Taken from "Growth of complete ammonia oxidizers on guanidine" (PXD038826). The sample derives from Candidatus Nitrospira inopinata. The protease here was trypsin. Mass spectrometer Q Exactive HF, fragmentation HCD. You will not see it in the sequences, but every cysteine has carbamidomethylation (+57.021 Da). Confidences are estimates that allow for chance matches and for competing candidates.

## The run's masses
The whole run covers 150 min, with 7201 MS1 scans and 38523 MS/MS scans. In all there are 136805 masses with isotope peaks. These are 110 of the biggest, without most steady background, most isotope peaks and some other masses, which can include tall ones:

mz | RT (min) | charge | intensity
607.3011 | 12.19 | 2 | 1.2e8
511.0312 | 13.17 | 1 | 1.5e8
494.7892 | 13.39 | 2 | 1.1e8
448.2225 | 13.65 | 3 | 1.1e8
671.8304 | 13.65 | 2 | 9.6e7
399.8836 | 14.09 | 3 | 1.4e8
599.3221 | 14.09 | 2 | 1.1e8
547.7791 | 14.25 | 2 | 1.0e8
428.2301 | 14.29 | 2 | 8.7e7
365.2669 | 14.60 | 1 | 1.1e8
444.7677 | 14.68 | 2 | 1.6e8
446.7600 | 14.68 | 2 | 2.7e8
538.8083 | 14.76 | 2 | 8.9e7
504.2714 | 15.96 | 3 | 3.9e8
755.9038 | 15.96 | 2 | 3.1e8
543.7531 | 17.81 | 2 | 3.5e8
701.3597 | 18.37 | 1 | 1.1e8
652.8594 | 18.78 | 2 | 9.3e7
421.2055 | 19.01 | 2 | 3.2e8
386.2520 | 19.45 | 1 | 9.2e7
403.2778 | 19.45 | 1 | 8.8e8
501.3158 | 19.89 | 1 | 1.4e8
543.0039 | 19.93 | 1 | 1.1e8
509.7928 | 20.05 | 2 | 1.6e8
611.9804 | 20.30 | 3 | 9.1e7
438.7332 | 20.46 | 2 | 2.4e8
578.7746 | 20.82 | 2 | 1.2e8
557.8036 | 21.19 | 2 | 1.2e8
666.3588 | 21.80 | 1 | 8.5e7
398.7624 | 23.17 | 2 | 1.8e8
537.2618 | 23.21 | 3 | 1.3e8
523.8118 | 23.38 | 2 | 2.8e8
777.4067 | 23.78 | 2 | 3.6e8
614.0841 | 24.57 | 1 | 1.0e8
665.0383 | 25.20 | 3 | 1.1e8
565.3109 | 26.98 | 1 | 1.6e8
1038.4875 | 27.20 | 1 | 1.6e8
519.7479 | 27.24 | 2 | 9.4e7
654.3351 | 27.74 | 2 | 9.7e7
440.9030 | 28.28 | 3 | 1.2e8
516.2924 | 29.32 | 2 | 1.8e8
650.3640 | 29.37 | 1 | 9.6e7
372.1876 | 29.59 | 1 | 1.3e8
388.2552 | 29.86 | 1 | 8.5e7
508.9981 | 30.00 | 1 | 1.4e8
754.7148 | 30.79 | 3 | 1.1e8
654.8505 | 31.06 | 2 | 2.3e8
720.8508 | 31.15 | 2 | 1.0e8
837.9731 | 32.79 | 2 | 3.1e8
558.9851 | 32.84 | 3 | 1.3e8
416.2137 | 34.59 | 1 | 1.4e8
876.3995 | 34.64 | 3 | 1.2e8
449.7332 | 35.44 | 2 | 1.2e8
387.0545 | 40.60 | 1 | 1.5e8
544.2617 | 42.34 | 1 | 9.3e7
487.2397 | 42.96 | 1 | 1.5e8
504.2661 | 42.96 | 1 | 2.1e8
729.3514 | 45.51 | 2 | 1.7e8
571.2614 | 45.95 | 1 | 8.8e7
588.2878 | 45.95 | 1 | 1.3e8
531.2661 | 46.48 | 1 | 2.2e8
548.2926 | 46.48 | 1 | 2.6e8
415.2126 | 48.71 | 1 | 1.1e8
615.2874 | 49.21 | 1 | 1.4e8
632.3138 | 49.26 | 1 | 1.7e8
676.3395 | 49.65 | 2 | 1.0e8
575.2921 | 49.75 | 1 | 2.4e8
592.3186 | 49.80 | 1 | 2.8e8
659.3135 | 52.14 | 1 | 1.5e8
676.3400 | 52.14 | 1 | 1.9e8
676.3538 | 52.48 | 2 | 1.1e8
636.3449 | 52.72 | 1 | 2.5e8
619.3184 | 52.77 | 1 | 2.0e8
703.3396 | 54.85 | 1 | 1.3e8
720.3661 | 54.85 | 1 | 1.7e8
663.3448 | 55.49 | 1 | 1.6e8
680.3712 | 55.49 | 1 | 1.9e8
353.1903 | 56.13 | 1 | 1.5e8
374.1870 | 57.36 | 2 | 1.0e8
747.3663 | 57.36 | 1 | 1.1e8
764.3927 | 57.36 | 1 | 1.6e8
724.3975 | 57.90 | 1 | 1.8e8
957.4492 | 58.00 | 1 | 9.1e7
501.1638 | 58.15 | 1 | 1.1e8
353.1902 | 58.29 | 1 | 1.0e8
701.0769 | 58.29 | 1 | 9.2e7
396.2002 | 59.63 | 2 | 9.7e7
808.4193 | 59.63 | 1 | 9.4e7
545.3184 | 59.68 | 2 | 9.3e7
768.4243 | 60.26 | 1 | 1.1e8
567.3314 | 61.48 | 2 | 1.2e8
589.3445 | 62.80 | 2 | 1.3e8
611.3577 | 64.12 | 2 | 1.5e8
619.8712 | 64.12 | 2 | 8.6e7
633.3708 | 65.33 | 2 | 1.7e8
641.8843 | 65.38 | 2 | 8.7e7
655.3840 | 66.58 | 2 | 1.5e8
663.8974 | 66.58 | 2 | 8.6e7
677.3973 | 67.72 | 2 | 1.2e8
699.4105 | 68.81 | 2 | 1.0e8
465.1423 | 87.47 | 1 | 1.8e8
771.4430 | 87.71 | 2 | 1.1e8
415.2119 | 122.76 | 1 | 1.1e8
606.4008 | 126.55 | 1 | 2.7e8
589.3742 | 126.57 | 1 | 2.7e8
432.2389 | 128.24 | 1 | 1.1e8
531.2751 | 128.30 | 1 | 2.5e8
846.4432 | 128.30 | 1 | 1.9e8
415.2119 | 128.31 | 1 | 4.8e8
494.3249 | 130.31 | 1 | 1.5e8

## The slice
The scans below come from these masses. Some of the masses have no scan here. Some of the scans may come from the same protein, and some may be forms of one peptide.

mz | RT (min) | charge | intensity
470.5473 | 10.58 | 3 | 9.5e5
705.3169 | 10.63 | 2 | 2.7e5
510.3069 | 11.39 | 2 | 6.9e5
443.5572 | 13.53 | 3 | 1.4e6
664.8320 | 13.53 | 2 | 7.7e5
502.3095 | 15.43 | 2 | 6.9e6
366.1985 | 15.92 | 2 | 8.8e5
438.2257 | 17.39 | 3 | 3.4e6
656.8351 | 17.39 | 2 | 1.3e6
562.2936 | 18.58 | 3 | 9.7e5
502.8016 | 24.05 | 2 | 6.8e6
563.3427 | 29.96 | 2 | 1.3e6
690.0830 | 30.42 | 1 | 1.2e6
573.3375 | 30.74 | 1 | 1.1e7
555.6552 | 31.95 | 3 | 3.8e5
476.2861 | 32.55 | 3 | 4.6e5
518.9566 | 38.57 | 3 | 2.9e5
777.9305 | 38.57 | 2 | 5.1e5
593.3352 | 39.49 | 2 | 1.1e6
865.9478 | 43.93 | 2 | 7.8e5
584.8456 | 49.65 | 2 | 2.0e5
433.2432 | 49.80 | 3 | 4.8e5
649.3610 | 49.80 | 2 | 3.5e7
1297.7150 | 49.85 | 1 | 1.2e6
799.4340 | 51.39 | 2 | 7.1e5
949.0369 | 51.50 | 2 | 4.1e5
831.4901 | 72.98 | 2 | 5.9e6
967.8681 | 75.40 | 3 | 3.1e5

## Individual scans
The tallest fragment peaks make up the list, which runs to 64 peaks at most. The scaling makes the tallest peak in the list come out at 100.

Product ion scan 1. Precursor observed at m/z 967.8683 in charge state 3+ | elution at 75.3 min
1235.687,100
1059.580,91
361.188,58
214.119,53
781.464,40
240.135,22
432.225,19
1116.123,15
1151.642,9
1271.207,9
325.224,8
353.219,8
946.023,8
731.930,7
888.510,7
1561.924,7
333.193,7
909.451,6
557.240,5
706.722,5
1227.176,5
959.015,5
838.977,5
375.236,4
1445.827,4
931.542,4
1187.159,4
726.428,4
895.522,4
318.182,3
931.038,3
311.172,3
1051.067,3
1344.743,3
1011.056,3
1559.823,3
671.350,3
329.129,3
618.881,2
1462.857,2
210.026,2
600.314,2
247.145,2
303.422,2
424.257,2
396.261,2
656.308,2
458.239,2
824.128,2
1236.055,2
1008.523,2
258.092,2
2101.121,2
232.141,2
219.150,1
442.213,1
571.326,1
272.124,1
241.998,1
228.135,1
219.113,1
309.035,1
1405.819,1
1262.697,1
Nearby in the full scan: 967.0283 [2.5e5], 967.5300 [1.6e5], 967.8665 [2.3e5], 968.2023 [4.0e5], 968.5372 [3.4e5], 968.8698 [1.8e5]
Best hit: (carb)-AVFAPAALPCALDVPELIQRPINVAGR, 85%; or none of these, 15%
Ions assigned:
1235.687  y(23)++
1059.580  y(19)++
361.188  b(3)
214.119  b(2)
781.464  y(14)++
240.135  internal APA
432.225  b(4)
1116.123  y(20)++
1151.642  y(21)++
1271.207  y(24)++
353.219  internal PAAL
731.930  y(13)++
1561.924  y(14)
333.193  a(3)
557.240  internal PCALD
1227.176  y(23)-NH3++
838.977  y(15)++
1445.827  y(13)-NH3
931.542  y(17)++ M+1
1187.159  y(22)++
726.428  y(7)
895.522  y(16)++
318.182  internal VFA
931.038  y(17)++
311.172  internal APAA
1051.067  y(19)-NH3++
1344.743  y(25)++
1011.056  y(18)++
671.350  b(7)
329.129  internal PCA
618.881  y(11)++
1462.857  y(13)
600.314  b(6)
247.145  internal VF
424.257  internal PINV
656.308  internal PCALDV
258.092  internal PC
2101.121  y(19)-NH3
232.141  y(2)
219.150  internal VF-CO
442.213  internal ALPC
228.135  internal IN
219.113  internal FA
1262.697  y(24)-NH3++

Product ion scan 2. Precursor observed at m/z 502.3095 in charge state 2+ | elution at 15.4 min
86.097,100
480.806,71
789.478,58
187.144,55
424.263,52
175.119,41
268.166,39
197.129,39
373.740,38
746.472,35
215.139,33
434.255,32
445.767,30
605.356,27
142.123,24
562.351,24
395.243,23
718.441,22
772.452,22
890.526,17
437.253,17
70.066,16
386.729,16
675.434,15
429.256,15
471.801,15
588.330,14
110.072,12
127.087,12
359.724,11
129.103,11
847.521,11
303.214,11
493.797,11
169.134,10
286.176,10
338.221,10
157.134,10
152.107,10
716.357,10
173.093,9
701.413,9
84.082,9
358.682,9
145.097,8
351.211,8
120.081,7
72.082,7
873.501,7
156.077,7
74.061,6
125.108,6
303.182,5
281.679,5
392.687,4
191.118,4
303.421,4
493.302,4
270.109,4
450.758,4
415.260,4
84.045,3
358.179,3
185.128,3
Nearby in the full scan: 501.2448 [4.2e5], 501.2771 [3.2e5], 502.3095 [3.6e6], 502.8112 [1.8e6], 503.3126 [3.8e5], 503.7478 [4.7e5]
Best hit: LTALK(carb)MKR, 90%
Ions assigned:
86.097  imm(L/I)
789.478  y(6)
187.144  a(2)
175.119  y(1)
268.166  b(3)-H2O
197.129  b(2)-H2O
215.139  b(2)
434.255  y(3)
445.767  y(7)++
605.356  y(4)
395.243  y(6)++
718.441  y(5)
772.452  y(6)-NH3
890.526  y(7)
437.253  y(7)-NH3++
386.729  y(6)-NH3++
588.330  y(4)-NH3
359.724  y(5)++
303.214  y(2)
493.797  precursor-NH3++
286.176  b(3)
157.134  internal AL-CO
173.093  internal TA
84.082  imm(K-NH3)
145.097  internal TA-CO
873.501  y(7)-NH3
74.061  imm(T)
303.182  y(4)++
493.302  precursor-H2O++
185.128  internal AL

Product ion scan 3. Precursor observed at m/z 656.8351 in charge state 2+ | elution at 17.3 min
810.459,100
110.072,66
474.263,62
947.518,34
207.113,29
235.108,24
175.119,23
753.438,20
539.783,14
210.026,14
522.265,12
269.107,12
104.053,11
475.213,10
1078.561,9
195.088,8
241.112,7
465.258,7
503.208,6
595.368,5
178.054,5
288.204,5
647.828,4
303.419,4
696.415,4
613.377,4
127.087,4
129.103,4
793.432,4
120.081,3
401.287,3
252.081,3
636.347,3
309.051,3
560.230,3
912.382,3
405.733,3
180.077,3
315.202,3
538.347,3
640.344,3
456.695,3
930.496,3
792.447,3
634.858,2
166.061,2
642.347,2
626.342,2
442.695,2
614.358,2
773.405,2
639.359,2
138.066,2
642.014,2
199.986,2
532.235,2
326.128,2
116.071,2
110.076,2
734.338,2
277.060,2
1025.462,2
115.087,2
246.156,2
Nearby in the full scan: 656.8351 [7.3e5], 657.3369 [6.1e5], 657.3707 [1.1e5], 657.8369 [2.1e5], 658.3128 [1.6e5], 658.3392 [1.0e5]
Best hit: SFMHGGTGHLIR, 99%
Ions assigned:
810.459  y(8)
110.072  imm(H)
474.263  y(9)++
947.518  y(9)
207.113  a(2)
235.108  b(2)
175.119  y(1)
753.438  y(7)
539.783  y(10)++
269.107  internal MH
104.053  imm(M)
475.213  a(4)
1078.561  y(10)
195.088  internal HG
241.112  internal MH-CO
465.258  y(9)-H2O++
503.208  b(4)
595.368  y(5)
288.204  y(2)
647.828  precursor-H2O++
696.415  y(6)
793.432  y(8)-NH3
120.081  imm(F)
401.287  y(3)
560.230  b(5)
912.382  b(9)
405.733  y(8)++
538.347  y(4)
456.695  b(9)++
930.496  y(9)-NH3
792.447  y(8)-H2O
532.235  a(5)
326.128  internal MHG
1025.462  b(10)

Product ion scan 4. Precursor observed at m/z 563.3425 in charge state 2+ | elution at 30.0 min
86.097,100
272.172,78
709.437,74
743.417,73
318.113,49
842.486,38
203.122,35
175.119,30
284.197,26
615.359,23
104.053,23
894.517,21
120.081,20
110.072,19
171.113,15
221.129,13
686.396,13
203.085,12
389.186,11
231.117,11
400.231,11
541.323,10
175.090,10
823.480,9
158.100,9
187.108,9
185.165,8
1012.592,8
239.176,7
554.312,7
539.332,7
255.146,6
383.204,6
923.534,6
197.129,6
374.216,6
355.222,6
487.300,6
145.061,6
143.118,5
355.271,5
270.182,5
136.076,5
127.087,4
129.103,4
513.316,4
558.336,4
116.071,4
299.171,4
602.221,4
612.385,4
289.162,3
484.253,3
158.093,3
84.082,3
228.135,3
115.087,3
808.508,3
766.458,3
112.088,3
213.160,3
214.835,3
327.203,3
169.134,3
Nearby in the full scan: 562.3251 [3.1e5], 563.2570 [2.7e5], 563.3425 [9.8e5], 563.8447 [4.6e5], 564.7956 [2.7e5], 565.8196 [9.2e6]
Best hit: IGIVGAGAIAQR, 99%
Ions assigned:
86.097  imm(L/I)
743.417  y(8)
842.486  y(9)
175.119  y(1)
284.197  b(3)
615.359  y(6)
171.113  b(2)
686.396  y(7)
1012.592  y(11)
374.216  y(3)
487.300  y(4)
143.118  a(2)
270.182  internal GIV
558.336  y(5)
158.093  y(1)-NH3
228.135  internal VGA
112.088  imm(R-NH3)
327.203  internal GIVG
Apparently also in the isolation window: MVAGGGLGPLPR, charge 2, m/z 562.82; its peaks: b(2) 231.117, y(2) 272.172, y(5) 539.332, y(7) 709.437, y(8) 766.458, y(9) 823.480, y(10) 894.517

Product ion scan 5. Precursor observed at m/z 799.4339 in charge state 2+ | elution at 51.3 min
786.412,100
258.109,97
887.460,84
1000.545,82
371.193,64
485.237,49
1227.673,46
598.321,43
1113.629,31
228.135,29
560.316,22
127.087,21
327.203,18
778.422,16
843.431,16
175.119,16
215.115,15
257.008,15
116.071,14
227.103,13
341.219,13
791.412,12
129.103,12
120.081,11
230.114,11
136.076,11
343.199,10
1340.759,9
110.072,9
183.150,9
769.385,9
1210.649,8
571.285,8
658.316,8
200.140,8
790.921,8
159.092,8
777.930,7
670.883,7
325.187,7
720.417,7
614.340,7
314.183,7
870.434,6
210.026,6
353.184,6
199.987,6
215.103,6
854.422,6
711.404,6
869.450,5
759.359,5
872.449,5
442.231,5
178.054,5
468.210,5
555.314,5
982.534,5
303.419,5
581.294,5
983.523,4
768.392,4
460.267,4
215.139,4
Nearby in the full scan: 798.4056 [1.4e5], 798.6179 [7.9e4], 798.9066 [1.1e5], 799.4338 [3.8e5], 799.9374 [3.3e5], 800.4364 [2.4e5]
Best hit: (carb)-DVLNLLTPEQREK, 75%; or none of these, 25%
Ions assigned:
786.412  y(6)
258.109  b(2)
887.460  y(7)
1000.545  y(8)
371.193  b(3)
485.237  b(4)
1227.673  y(10)
598.321  b(5)
1113.629  y(9)
228.135  internal LN
560.316  y(4)
327.203  internal VLN
227.103  internal PE
341.219  internal LNL
129.103  y(1)-H2O
230.114  a(2)
343.199  a(3)
1340.759  y(11)
769.385  y(6)-NH3
1210.649  y(10)-NH3
200.140  internal LN-CO
790.921  precursor-NH3++
670.883  y(11)++
720.417  y(12)++
614.340  y(10)++
870.434  y(7)-NH3
353.184  b(3)-H2O
711.404  b(6)
869.450  y(7)-H2O
468.210  b(4)-NH3
982.534  y(8)-H2O
581.294  b(5)-NH3
983.523  y(8)-NH3
215.139  internal LT

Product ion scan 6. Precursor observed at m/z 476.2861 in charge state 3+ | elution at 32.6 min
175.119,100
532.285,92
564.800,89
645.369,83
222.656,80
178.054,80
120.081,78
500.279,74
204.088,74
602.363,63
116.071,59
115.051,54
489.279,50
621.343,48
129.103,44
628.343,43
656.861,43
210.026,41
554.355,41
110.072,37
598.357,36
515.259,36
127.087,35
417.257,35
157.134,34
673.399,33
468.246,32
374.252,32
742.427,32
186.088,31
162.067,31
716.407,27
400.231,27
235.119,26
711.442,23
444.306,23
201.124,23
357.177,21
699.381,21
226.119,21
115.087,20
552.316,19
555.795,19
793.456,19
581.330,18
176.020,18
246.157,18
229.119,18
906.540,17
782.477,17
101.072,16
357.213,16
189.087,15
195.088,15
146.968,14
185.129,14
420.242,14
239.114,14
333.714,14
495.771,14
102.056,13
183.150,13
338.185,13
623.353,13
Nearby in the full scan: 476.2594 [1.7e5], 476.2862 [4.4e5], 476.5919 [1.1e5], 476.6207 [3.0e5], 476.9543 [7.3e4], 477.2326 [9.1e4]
Best hit: LKDLQLALDK(carb)AR, 90%
Ions assigned:
175.119  y(1)
532.285  y(4)
645.369  y(5)
628.343  y(5)-NH3
598.357  b(5)
515.259  y(4)-NH3
417.257  y(3)
716.407  y(6)
400.231  y(3)-NH3
711.442  b(6)
357.177  internal DLQ
699.381  y(6)-NH3
581.330  b(5)-NH3
246.157  y(2)
782.477  b(7)
101.072  imm(Q)
357.213  b(3)

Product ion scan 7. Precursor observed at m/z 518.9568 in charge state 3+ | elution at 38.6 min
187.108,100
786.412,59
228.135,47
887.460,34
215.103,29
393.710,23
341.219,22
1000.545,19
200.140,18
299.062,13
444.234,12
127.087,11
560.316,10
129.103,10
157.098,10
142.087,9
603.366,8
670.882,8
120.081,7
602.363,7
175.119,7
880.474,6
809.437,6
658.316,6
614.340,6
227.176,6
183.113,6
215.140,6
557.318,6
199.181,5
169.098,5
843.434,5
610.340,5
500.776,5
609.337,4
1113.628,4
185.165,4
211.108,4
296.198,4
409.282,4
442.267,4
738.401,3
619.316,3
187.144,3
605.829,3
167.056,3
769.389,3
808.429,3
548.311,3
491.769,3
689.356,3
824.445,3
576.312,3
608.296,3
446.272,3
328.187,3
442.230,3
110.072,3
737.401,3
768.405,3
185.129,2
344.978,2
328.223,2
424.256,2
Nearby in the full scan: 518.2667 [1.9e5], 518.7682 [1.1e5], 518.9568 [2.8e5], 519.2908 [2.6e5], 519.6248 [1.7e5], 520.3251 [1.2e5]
Best hit: DVLNLLTPEQREK, 99%
Ions assigned:
187.108  a(2)
786.412  y(6)
228.135  internal LN
887.460  y(7)
215.103  b(2)
393.710  y(6)++
341.219  internal LNL
1000.545  y(8)
200.140  internal LN-CO
444.234  y(7)++
560.316  y(4)
129.103  y(1)-H2O
670.882  y(11)++
614.340  y(10)++
227.176  internal LL
215.140  internal LT
557.318  y(9)++
199.181  internal LL-CO
500.776  y(8)++
1113.628  y(9)
442.267  internal NLLT
187.144  internal LT-CO
605.829  y(10)-NH3++
769.389  y(6)-NH3
548.311  y(9)-H2O++
491.769  y(8)-H2O++
689.356  y(5)
328.187  b(3)
442.230  b(4)
768.405  y(6)-H2O
328.223  internal LLT

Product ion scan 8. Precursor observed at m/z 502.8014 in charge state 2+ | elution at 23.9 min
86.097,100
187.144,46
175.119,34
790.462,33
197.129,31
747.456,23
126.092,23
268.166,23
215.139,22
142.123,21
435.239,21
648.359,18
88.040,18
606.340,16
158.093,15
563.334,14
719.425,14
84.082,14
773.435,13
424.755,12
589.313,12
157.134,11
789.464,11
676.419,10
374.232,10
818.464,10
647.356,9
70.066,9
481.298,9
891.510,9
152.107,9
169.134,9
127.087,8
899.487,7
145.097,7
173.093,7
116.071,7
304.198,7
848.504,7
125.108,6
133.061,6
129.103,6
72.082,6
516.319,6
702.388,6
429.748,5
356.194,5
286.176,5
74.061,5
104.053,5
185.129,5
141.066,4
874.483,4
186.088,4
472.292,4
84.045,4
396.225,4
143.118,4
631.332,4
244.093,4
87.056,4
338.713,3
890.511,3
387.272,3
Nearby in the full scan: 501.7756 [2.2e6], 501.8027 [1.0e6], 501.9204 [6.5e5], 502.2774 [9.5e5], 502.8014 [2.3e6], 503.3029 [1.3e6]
Against scan 2, this peptide measures about 0.98 Da heavier. Recurring here: scan 2's b(2), b(3) and y(1). Moved by the same mass: scan 2's y(4) to 606.340, y(5) to 719.425, y(6) to 790.462, y(7) to 891.510.
Best hit: LTALK(fo)M(ox)KR, 55%; or LTALKM(ox)K(fo)R, 35%
The peaks do not settle the modification site.
Ions assigned for the leading candidate:
86.097  imm(L/I)
187.144  a(2)
175.119  y(1)
790.462  y(6)
197.129  b(2)-H2O
268.166  b(3)-H2O
215.139  b(2)
606.340  y(4)
158.093  y(1)-NH3
719.425  y(5)
84.082  imm(K-NH3)
773.435  y(6)-NH3
589.313  y(4)-NH3
157.134  internal AL-CO
891.510  y(7)
145.097  internal TA-CO
173.093  internal TA
702.388  b(6)
286.176  b(3)
74.061  imm(T)
104.053  imm(M)
185.129  internal AL
874.483  y(7)-NH3

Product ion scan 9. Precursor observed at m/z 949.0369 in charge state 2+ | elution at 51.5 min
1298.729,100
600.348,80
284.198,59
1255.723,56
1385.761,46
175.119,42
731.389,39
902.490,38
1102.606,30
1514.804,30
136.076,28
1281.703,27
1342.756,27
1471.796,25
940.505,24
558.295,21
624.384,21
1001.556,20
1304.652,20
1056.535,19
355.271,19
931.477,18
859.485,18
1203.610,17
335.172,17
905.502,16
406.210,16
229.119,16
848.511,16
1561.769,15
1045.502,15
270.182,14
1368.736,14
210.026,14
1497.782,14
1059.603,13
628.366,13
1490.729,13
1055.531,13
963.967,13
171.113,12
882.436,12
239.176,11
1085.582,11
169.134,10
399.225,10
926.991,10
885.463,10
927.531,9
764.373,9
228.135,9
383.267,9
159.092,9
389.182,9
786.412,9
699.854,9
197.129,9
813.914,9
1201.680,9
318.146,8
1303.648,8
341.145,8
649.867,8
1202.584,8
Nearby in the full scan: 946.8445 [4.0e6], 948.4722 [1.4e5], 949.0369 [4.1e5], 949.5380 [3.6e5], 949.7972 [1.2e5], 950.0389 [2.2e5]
Best hit: LGLVESPVTVK(carb)MPGGTLR, 90%
Ions assigned:
1298.729  y(12)
600.348  y(6)
284.198  b(3)
1385.761  y(13)
175.119  y(1)
731.389  y(7)
902.490  y(8)
1102.606  y(10)
1514.804  y(14)
1281.703  y(12)-NH3
1001.556  y(9)
355.271  a(4)
229.119  internal VE
270.182  internal GLV
1368.736  y(13)-NH3
1497.782  y(14)-NH3
171.113  b(2)
1085.582  y(10)-NH3
169.134  internal PV-CO
399.225  internal GLVE
885.463  y(8)-NH3
383.267  b(4)
197.129  internal PV
1201.680  y(11)
649.867  y(12)++

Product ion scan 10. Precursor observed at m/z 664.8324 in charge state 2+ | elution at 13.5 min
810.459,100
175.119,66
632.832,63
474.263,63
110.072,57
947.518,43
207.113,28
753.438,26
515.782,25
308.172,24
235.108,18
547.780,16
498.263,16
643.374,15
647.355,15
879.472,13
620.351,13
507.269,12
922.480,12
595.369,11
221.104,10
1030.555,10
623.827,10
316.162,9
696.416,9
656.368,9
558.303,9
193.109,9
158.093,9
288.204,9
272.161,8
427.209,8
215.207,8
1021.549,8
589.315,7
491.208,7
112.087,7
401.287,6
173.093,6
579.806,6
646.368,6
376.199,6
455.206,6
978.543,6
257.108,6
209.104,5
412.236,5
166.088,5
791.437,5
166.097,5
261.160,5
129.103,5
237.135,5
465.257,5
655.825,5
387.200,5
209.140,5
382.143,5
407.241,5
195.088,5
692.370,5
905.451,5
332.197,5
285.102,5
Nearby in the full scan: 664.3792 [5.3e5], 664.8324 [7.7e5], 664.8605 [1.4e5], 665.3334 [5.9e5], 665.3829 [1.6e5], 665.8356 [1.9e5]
Relative to scan 3, the neutral mass is about 15.99 Da heavier. Shared peaks include that scan's y(2), y(3), y(5), y(6), y(7), y(8), y(9) and y(9)++. Moved by the same mass, divided by the ion's charge: that scan's y(10)++ to 547.780.
Best hit: SFM(ox)HGGTGHLIR, 99%
Ions assigned:
810.459  y(8)
175.119  y(1)
632.832  precursor-CH4SO++
474.263  y(9)++
110.072  imm(H)
947.518  y(9)
207.113  a(2)
753.438  y(7)
515.782  y(10)-CH4SO++
308.172  internal GHL
235.108  b(2)
547.780  y(10)++
595.369  y(5)
1030.555  y(10)-CH4SO
696.416  y(6)
158.093  y(1)-NH3
288.204  y(2)
112.087  imm(R-NH3)
401.287  y(3)
455.206  b(4)-CH4SO
257.108  internal M(ox)H-CO
465.257  y(9)-H2O++
655.825  precursor-H2O++
382.143  b(3)
195.088  internal HG
285.102  internal M(ox)H

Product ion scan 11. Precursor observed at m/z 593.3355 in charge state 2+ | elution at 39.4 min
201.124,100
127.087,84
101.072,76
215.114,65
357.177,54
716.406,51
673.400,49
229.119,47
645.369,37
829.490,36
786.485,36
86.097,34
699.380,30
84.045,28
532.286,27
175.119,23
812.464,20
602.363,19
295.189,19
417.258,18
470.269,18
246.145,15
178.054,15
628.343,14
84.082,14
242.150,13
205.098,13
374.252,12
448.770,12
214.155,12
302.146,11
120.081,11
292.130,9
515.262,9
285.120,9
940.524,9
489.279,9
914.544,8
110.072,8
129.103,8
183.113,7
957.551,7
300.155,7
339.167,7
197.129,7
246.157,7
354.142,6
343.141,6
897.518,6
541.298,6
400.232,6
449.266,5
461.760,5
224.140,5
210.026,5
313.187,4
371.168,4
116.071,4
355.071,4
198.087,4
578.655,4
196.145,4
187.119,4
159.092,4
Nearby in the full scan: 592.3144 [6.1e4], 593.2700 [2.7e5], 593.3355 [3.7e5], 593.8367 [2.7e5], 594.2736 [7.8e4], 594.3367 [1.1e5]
Against scan 6, this peptide measures about 241.18 Da lighter. Shared peaks include that scan's y(1), y(2), y(3), y(4), y(5) and y(6). Shifted by that mass: scan 6's b(5) to 357.177 (b(3) here), b(7) to 541.298 (b(5) here).
Best hit: DLQLALDK(carb)AR, 90%
Ions assigned:
201.124  a(2)
101.072  imm(Q)
357.177  b(3)
716.406  y(6)
229.119  b(2)
645.369  y(5)
829.490  y(7)
86.097  imm(L/I)
699.380  y(6)-NH3
84.045  imm(Q-NH3)
532.286  y(4)
175.119  y(1)
812.464  y(7)-NH3
417.258  y(3)
628.343  y(5)-NH3
242.150  internal LQ
214.155  internal LQ-CO
515.262  y(4)-NH3
957.551  y(8)
300.155  internal ALD
339.167  b(3)-H2O
246.157  y(2)
541.298  b(5)
400.232  y(3)-NH3
313.187  internal QLA

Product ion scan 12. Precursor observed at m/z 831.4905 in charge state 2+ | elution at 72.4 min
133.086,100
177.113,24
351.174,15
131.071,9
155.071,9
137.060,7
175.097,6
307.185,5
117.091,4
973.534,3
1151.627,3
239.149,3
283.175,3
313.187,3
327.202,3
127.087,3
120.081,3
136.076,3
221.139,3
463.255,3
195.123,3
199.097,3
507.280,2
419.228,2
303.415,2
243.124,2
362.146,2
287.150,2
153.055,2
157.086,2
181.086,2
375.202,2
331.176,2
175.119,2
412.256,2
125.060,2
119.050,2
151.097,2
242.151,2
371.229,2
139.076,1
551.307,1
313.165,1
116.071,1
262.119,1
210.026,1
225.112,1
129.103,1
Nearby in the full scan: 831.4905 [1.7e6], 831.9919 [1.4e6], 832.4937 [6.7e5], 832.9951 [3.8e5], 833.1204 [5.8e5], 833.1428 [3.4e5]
Best hit: no reliable match

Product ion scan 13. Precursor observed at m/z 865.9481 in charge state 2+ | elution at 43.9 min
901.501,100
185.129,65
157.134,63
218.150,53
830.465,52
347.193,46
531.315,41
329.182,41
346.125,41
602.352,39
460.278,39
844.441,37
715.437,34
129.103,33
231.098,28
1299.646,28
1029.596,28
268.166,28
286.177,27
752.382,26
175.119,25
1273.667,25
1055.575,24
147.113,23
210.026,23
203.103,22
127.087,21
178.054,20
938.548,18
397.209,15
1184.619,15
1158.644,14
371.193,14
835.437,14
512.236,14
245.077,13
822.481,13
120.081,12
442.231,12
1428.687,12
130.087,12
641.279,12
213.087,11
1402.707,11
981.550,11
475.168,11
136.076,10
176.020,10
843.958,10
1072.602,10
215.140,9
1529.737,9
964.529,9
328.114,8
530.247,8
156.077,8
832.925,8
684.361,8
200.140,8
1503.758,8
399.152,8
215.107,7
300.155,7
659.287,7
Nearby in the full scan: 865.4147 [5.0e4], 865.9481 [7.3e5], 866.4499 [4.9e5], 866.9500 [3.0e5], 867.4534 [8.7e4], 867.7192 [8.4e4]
Best hit: ALTEDEK(carb)ADLAAIEAK, 90%
Ions assigned:
901.501  y(9)
185.129  b(2)
157.134  a(2)
218.150  y(2)
830.465  y(8)
347.193  y(3)
531.315  y(5)
329.182  y(3)-H2O
346.125  internal TED
602.352  y(6)
460.278  y(4)
715.437  y(7)
129.103  y(1)-H2O
231.098  internal TE
1299.646  y(12)-NH3
268.166  b(3)-H2O
286.177  b(3)
1055.575  y(10)-NH3
147.113  y(1)
203.103  internal TE-CO
397.209  b(4)-H2O
1184.619  y(11)-NH3
371.193  internal ADLA
512.236  b(5)-H2O
245.077  internal ED
1428.687  y(13)-NH3
130.087  y(1)-NH3
641.279  b(6)-H2O
213.087  internal TE-H2O
475.168  internal TEDE
1072.602  y(10)
215.140  internal LT
1529.737  y(14)-NH3
328.114  internal TED-H2O
530.247  b(5)
200.140  y(2)-H2O
300.155  internal ADL
659.287  b(6)

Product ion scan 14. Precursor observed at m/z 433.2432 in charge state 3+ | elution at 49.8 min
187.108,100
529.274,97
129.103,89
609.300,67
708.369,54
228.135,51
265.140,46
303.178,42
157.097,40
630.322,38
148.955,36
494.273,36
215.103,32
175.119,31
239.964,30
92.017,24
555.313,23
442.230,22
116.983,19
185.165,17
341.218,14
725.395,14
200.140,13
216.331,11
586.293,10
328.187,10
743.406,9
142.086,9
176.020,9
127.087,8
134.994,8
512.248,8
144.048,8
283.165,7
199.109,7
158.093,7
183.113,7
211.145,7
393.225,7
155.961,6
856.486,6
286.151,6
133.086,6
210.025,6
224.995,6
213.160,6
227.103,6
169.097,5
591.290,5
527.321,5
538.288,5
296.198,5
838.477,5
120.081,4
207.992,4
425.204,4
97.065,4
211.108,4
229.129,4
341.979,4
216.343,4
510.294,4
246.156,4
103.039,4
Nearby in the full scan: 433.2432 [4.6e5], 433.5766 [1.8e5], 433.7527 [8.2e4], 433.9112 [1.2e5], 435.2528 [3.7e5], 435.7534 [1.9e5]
Compared with scan 7, the neutral mass is about 257.14 Da lighter. Shared peaks include that scan's b(2), b(3) and b(4). Moved by the same mass, divided by the ion's charge: that scan's y(4) to 303.178 (y(2) here), y(6) to 529.274 (y(4) here), y(6)++ to 265.140 (y(4)++ here), y(7) to 630.322 (y(5) here), y(8) to 743.406 (y(6) here).
Best hit: DVLNLLTPEQR, 99%
Ions assigned:
187.108  a(2)
529.274  y(4)
228.135  internal LN
265.140  y(4)++
303.178  y(2)
630.322  y(5)
215.103  b(2)
175.119  y(1)
555.313  b(5)
442.230  b(4)
185.165  internal VL-CO
341.218  internal LNL
725.395  y(6)-H2O
200.140  internal LN-CO
328.187  b(3)
743.406  y(6)
512.248  y(4)-NH3
199.109  internal TP
158.093  y(1)-NH3
856.486  y(7)
286.151  y(2)-NH3
213.160  internal VL
227.103  internal PE
527.321  a(5)
538.288  b(5)-NH3
838.477  y(7)-H2O
425.204  b(4)-NH3

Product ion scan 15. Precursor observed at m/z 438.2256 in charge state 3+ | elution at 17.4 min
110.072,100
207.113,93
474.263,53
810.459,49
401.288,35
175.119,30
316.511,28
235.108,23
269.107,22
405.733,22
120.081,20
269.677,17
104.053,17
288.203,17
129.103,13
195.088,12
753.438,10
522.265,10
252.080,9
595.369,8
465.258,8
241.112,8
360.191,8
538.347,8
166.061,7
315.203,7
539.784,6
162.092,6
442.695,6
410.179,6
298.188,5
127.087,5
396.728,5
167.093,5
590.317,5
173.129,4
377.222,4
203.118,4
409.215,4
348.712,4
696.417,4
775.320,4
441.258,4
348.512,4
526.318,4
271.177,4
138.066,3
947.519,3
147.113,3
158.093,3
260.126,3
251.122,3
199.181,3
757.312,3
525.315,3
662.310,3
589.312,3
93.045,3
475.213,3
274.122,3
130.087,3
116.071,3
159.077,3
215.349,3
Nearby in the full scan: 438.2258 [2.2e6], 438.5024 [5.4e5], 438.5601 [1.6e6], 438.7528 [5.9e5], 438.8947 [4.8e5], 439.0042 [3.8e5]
Same neutral mass as scan 3, in a different charge state and at about the same time. The peaks in common include scan 3's y(5), y(6), y(7), y(8), y(8)++, y(9), y(9)++ and y(10)++.
Best hit: SFMHGGTGHLIR, 99%
Ions assigned:
110.072  imm(H)
207.113  a(2)
474.263  y(9)++
810.459  y(8)
401.288  y(3)
175.119  y(1)
316.511  y(9)+++
235.108  b(2)
269.107  internal MH
405.733  y(8)++
120.081  imm(F)
269.677  y(4)++
104.053  imm(M)
288.203  y(2)
195.088  internal HG
753.438  y(7)
595.369  y(5)
465.258  y(9)-H2O++
241.112  internal MH-CO
360.191  y(10)+++
538.347  y(4)
539.784  y(10)++
298.188  y(5)++
396.728  y(8)-H2O++
167.093  internal HG-CO
377.222  y(7)++
409.215  y(11)+++
348.712  y(6)++
696.417  y(6)
775.320  b(8)
271.177  y(2)-NH3
947.519  y(9)
158.093  y(1)-NH3
757.312  b(8)-H2O
159.077  internal GT

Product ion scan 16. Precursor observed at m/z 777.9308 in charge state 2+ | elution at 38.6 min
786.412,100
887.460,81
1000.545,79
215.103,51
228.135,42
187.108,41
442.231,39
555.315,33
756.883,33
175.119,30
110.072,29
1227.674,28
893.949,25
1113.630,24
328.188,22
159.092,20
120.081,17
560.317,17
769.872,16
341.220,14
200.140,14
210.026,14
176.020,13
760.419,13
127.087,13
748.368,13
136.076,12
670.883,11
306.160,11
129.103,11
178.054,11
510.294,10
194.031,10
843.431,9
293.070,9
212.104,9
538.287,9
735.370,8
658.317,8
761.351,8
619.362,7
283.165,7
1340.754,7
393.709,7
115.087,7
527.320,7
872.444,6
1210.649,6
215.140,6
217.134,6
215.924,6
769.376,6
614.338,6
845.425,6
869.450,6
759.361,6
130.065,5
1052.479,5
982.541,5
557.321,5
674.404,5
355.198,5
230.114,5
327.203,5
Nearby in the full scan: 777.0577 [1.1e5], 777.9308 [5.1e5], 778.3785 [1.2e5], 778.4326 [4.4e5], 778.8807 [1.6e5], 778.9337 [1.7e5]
Same neutral mass as scan 7, at another charge and at about the same time. Recurring here: that scan's y(6), y(6)++, y(7), y(8), y(9), y(9)++, y(10)++ and y(11)++.
Best hit: DVLNLLTPEQREK, 99%
Ions assigned:
786.412  y(6)
887.460  y(7)
1000.545  y(8)
215.103  b(2)
228.135  internal LN
187.108  a(2)
442.231  b(4)
555.315  b(5)
1227.674  y(10)
1113.630  y(9)
328.188  b(3)
560.317  y(4)
341.220  internal LNL
200.140  internal LN-CO
670.883  y(11)++
129.103  y(1)-H2O
538.287  b(5)-NH3
1340.754  y(11)
393.709  y(6)++
527.320  a(5)
1210.649  y(10)-NH3
215.140  internal LT
614.338  y(10)++
869.450  y(7)-H2O
982.541  y(8)-H2O
557.321  y(9)++
327.203  internal VLN

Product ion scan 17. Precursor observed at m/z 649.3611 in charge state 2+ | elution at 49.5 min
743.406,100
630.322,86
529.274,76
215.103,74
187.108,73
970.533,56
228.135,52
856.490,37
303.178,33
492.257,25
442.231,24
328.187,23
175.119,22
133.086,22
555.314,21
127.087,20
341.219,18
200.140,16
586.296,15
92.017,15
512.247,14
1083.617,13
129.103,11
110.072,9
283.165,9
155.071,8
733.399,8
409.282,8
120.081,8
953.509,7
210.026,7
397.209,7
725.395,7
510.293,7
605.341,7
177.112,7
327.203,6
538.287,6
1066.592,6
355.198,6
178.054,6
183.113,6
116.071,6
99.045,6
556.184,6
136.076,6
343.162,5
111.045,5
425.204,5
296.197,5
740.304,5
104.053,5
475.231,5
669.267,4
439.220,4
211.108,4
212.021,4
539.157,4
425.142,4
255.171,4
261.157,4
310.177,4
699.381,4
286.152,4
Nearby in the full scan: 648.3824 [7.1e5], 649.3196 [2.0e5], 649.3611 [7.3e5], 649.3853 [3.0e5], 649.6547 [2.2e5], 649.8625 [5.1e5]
Same neutral mass as scan 14, in a different charge state and at about the same time. The peaks in common include that scan's b(4), b(5), y(1), y(2), y(4), y(5), y(6) and y(7).
Best hit: DVLNLLTPEQR, 99%
Ions assigned:
743.406  y(6)
630.322  y(5)
529.274  y(4)
215.103  b(2)
187.108  a(2)
970.533  y(8)
228.135  internal LN
856.490  y(7)
303.178  y(2)
442.231  b(4)
328.187  b(3)
175.119  y(1)
555.314  b(5)
341.219  internal LNL
200.140  internal LN-CO
512.247  y(4)-NH3
1083.617  y(9)
953.509  y(8)-NH3
725.395  y(6)-H2O
327.203  internal VLN
538.287  b(5)-NH3
1066.592  y(9)-NH3
425.204  b(4)-NH3
310.177  b(3)-H2O
286.152  y(2)-NH3

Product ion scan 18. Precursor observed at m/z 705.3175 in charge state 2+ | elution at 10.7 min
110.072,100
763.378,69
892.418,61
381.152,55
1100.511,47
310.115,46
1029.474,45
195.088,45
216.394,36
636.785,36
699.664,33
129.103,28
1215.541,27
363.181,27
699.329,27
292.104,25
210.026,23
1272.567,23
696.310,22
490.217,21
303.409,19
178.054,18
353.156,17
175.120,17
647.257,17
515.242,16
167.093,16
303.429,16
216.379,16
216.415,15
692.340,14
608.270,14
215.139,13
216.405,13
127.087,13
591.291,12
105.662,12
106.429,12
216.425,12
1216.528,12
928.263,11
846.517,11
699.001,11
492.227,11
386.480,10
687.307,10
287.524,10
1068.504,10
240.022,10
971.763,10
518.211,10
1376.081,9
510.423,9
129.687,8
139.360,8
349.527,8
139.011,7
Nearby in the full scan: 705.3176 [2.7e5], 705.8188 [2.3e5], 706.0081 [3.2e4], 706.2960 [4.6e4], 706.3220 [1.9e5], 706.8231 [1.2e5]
Best hit: HGDAHEATVEMGR, 99%
Ions assigned:
110.072  imm(H)
763.378  y(7)
892.418  y(8)
381.152  b(4)
1100.511  y(10)
310.115  b(3)
1029.474  y(9)
195.088  b(2)
636.785  y(12)++
1215.541  y(11)
363.181  y(3)
292.104  b(3)-H2O
1272.567  y(12)
696.310  precursor-H2O++
490.217  a(5)
353.156  a(4)
175.120  y(1)
647.257  b(6)
515.242  y(9)++
167.093  a(2)
692.340  y(6)
608.270  y(11)++
591.291  y(5)
492.227  y(4)
518.211  b(5)

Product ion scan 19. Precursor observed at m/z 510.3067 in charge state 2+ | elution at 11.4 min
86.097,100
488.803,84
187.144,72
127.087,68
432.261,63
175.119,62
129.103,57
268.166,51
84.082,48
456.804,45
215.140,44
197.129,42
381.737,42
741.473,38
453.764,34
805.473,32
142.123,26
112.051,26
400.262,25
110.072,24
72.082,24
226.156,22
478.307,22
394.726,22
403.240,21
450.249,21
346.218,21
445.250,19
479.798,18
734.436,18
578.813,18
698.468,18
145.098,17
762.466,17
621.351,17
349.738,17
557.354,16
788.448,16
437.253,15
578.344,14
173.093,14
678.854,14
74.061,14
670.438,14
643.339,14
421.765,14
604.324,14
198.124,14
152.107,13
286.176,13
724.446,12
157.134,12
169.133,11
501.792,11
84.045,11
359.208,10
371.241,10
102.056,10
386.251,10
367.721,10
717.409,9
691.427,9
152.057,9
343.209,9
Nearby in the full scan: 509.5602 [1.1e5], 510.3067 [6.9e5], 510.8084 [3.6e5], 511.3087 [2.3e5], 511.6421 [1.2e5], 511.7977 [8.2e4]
Relative to scan 2, this peptide measures about 15.99 Da heavier. The peaks in common include scan 2's b(2), b(3) and y(1). Moved by the same mass, divided by the ion's charge: scan 2's y(4) to 621.351, y(5) to 734.436, y(5)++ to 367.721, y(6) to 805.473, y(6)++ to 403.240.
Best hit: LTALKM(ox)K(carb)R, 70%; or LTALK(carb)M(ox)KR, 20%
The peaks do not settle the modification site.
Ions assigned for the leading candidate:
86.097  imm(L/I)
187.144  a(2)
175.119  y(1)
268.166  b(3)-H2O
84.082  imm(K-NH3)
215.140  b(2)
197.129  b(2)-H2O
741.473  y(6)-CH4SO
453.764  y(7)++
805.473  y(6)
478.307  precursor-CH4SO++
394.726  y(6)-NH3++
403.240  y(6)++
346.218  y(2)
445.250  y(7)-NH3++
734.436  y(5)
621.351  y(4)
557.354  y(4)-CH4SO
788.448  y(6)-NH3
74.061  imm(T)
670.438  y(5)-CH4SO
421.765  y(7)-CH4SO++
604.324  y(4)-NH3
286.176  b(3)
501.792  precursor-NH3++
359.208  y(5)-NH3++
371.241  y(6)-CH4SO++
367.721  y(5)++
717.409  y(5)-NH3

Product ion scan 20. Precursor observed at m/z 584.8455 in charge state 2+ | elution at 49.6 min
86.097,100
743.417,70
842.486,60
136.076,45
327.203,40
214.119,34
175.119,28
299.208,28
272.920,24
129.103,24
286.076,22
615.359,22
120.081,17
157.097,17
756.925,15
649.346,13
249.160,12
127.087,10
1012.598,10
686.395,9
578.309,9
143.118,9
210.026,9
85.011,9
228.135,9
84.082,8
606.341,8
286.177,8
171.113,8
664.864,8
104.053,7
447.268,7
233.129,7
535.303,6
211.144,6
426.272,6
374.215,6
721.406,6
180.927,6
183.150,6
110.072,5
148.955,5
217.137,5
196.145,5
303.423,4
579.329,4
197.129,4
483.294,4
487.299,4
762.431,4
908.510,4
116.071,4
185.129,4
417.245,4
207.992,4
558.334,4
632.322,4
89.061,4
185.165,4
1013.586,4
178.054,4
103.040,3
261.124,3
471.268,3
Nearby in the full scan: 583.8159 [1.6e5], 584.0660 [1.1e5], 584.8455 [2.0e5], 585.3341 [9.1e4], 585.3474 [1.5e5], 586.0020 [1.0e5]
Against scan 4, the neutral mass is about 43.01 Da heavier. Shared peaks include scan 4's y(3), y(4), y(5), y(6), y(7), y(8), y(9) and y(11). Shifted by that mass: that scan's b(2) to 214.119, b(3) to 327.203.
Best hit: (carb)-IGIVGAGAIAQR, 90%
Ions assigned:
86.097  imm(L/I)
743.417  y(8)
842.486  y(9)
327.203  b(3)
214.119  b(2)
175.119  y(1)
299.208  a(3)
129.103  a(1)
615.359  y(6)
157.097  b(1)
1012.598  y(11)
686.395  y(7)
143.118  internal GI-CO
228.135  internal VGA
171.113  internal GI
426.272  b(4)
374.215  y(3)
483.294  b(5)
487.299  y(4)
185.129  internal AI
558.334  y(5)

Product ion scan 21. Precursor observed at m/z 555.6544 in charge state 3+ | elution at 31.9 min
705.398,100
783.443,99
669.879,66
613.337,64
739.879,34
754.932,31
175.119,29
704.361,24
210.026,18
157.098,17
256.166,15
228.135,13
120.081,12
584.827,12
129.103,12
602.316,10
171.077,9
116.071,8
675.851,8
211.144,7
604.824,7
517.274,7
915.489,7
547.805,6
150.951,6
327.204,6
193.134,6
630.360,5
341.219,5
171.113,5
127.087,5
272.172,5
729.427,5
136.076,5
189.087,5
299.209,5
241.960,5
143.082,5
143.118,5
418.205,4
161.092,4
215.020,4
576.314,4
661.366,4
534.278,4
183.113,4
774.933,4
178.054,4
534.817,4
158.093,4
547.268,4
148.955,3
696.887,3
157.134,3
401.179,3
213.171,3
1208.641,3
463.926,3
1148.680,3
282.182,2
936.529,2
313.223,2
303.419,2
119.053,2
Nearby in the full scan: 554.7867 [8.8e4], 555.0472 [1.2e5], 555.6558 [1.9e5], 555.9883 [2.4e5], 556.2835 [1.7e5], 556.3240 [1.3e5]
Best hit: VGVALGPRGEVLVNER, 99%
Ions assigned:
705.398  y(13)++
783.443  y(15)++
669.879  y(12)++
613.337  y(11)++
754.932  y(14)++
175.119  y(1)
157.098  b(2)
256.166  b(3)
228.135  internal GVA
584.827  y(10)++
129.103  a(2)
604.824  y(11)-NH3++
517.274  y(4)
915.489  y(8)
327.204  b(4)
630.360  y(5)
341.219  internal GVAL
171.113  internal VA
729.427  y(6)
299.209  a(4)
143.118  internal VA-CO
418.205  y(3)
576.314  y(10)-NH3++
661.366  y(12)-NH3++
774.933  y(15)-NH3++
158.093  y(1)-NH3
696.887  y(13)-NH3++
401.179  y(3)-NH3
1208.641  y(11)-NH3
1148.680  b(12)
936.529  b(10)

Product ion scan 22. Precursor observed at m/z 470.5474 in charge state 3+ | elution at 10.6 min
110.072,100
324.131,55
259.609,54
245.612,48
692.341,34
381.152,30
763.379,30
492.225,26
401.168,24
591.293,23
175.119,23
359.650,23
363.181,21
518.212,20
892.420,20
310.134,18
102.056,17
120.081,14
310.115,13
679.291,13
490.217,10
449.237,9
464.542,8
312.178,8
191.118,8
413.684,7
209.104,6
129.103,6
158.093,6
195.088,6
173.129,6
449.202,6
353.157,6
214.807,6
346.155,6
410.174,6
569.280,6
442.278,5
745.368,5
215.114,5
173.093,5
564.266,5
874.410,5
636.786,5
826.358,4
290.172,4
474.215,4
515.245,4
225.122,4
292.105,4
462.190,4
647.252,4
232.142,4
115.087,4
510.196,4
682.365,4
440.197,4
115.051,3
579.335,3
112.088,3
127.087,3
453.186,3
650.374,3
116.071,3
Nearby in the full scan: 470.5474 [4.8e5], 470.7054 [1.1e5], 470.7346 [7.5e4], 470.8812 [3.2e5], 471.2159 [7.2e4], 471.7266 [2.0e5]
The same neutral mass as scan 18, in a different charge state and at about the same time. Recurring here: scan 18's y(3), y(4), y(5), y(6), y(7), y(8), y(9)++ and y(12)++.
Best hit: HGDAHEATVEMGR, 99%
Ions assigned:
110.072  imm(H)
324.131  b(6)++
259.609  b(5)++
692.341  y(6)
381.152  b(4)
763.379  y(7)
492.225  y(4)
401.168  b(8)-H2O++
591.293  y(5)
175.119  y(1)
359.650  b(7)++
363.181  y(3)
518.212  b(5)
892.420  y(8)
102.056  imm(E)
310.115  b(3)
490.217  a(5)
464.542  precursor-H2O+++
209.104  internal AH
158.093  y(1)-NH3
195.088  b(2)
353.157  a(4)
346.155  y(3)-NH3
410.174  b(8)++
745.368  y(7)-H2O
215.114  y(2)-NH3
173.093  internal AT
874.410  y(8)-H2O
636.786  y(12)++
474.215  y(4)-H2O
515.245  y(9)++
292.105  b(3)-H2O
647.252  b(6)
232.142  y(2)
112.088  imm(R-NH3)

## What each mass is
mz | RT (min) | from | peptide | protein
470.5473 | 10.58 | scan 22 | HGDAHEATVEMGR | dapF
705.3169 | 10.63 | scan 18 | HGDAHEATVEMGR | dapF
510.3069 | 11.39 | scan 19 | LTALKM(ox)K(carb)R (site uncertain) | Periplasmic heavy metal sensor (A0A0S4KYV7)
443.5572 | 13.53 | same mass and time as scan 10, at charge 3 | SFM(ox)HGGTGHLIR | Periplasmic heavy metal sensor (A0A0S4KYV7)
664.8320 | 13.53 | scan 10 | SFM(ox)HGGTGHLIR | Periplasmic heavy metal sensor (A0A0S4KYV7)
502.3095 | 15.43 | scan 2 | LTALK(carb)MKR | Periplasmic heavy metal sensor (A0A0S4KYV7)
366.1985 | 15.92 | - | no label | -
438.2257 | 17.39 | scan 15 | SFMHGGTGHLIR | Periplasmic heavy metal sensor (A0A0S4KYV7)
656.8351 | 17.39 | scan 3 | SFMHGGTGHLIR | Periplasmic heavy metal sensor (A0A0S4KYV7)
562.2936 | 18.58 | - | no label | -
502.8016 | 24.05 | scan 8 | LTALK(fo)M(ox)KR (site uncertain) | Periplasmic heavy metal sensor (A0A0S4KYV7)
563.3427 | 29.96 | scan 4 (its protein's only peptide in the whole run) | IGIVGAGAIAQR | Gfo/Idh/MocA family oxidoreductase (A0A0S4KSF2) (rests on one peptide)
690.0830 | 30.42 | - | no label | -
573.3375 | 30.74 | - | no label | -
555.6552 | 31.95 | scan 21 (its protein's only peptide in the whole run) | VGVALGPRGEVLVNER | lpd (rests on one peptide)
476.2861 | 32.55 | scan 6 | LKDLQLALDK(carb)AR | Periplasmic heavy metal sensor (A0A0S4KYV7)
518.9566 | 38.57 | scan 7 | DVLNLLTPEQREK | Periplasmic heavy metal sensor (A0A0S4KYV7)
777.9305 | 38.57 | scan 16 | DVLNLLTPEQREK | Periplasmic heavy metal sensor (A0A0S4KYV7)
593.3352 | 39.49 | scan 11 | DLQLALDK(carb)AR | Periplasmic heavy metal sensor (A0A0S4KYV7)
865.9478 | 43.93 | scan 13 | ALTEDEK(carb)ADLAAIEAK | Periplasmic heavy metal sensor (A0A0S4KYV7)
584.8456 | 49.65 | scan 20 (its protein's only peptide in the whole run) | (carb)-IGIVGAGAIAQR | Gfo/Idh/MocA family oxidoreductase (A0A0S4KSF2) (rests on one peptide)
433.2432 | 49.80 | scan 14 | DVLNLLTPEQR | Periplasmic heavy metal sensor (A0A0S4KYV7)
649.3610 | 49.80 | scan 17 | DVLNLLTPEQR | Periplasmic heavy metal sensor (A0A0S4KYV7)
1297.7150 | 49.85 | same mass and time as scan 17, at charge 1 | DVLNLLTPEQR | Periplasmic heavy metal sensor (A0A0S4KYV7)
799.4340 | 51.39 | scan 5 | (carb)-DVLNLLTPEQREK (uncertain) | Periplasmic heavy metal sensor (A0A0S4KYV7), if the peptide is right
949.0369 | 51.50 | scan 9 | LGLVESPVTVK(carb)MPGGTLR | dapF
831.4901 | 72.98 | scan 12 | no label | -
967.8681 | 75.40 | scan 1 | (carb)-AVFAPAALPCALDVPELIQRPINVAGR | dapF

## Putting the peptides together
- Scans 1, 9, 18 and 22: 3 peptides of Diaminopimelate epimerase (dapF, A0A0S4KPH0, Candidatus Nitrospira). These scans cover residues 113-152 and 240-257 of its 289 residues.
- Scans 2, 3, 6, 7, 8, 10, 11, 13, 14, 15, 16, 17 and 19: 7 peptides of Periplasmic heavy metal sensor (NITINOP_2655, A0A0S4KYV7, Candidatus Nitrospira). These scans cover residues 47-58, 77-88, 104-119 and 132-152 of its 206 residues. Scan 5 may belong here too.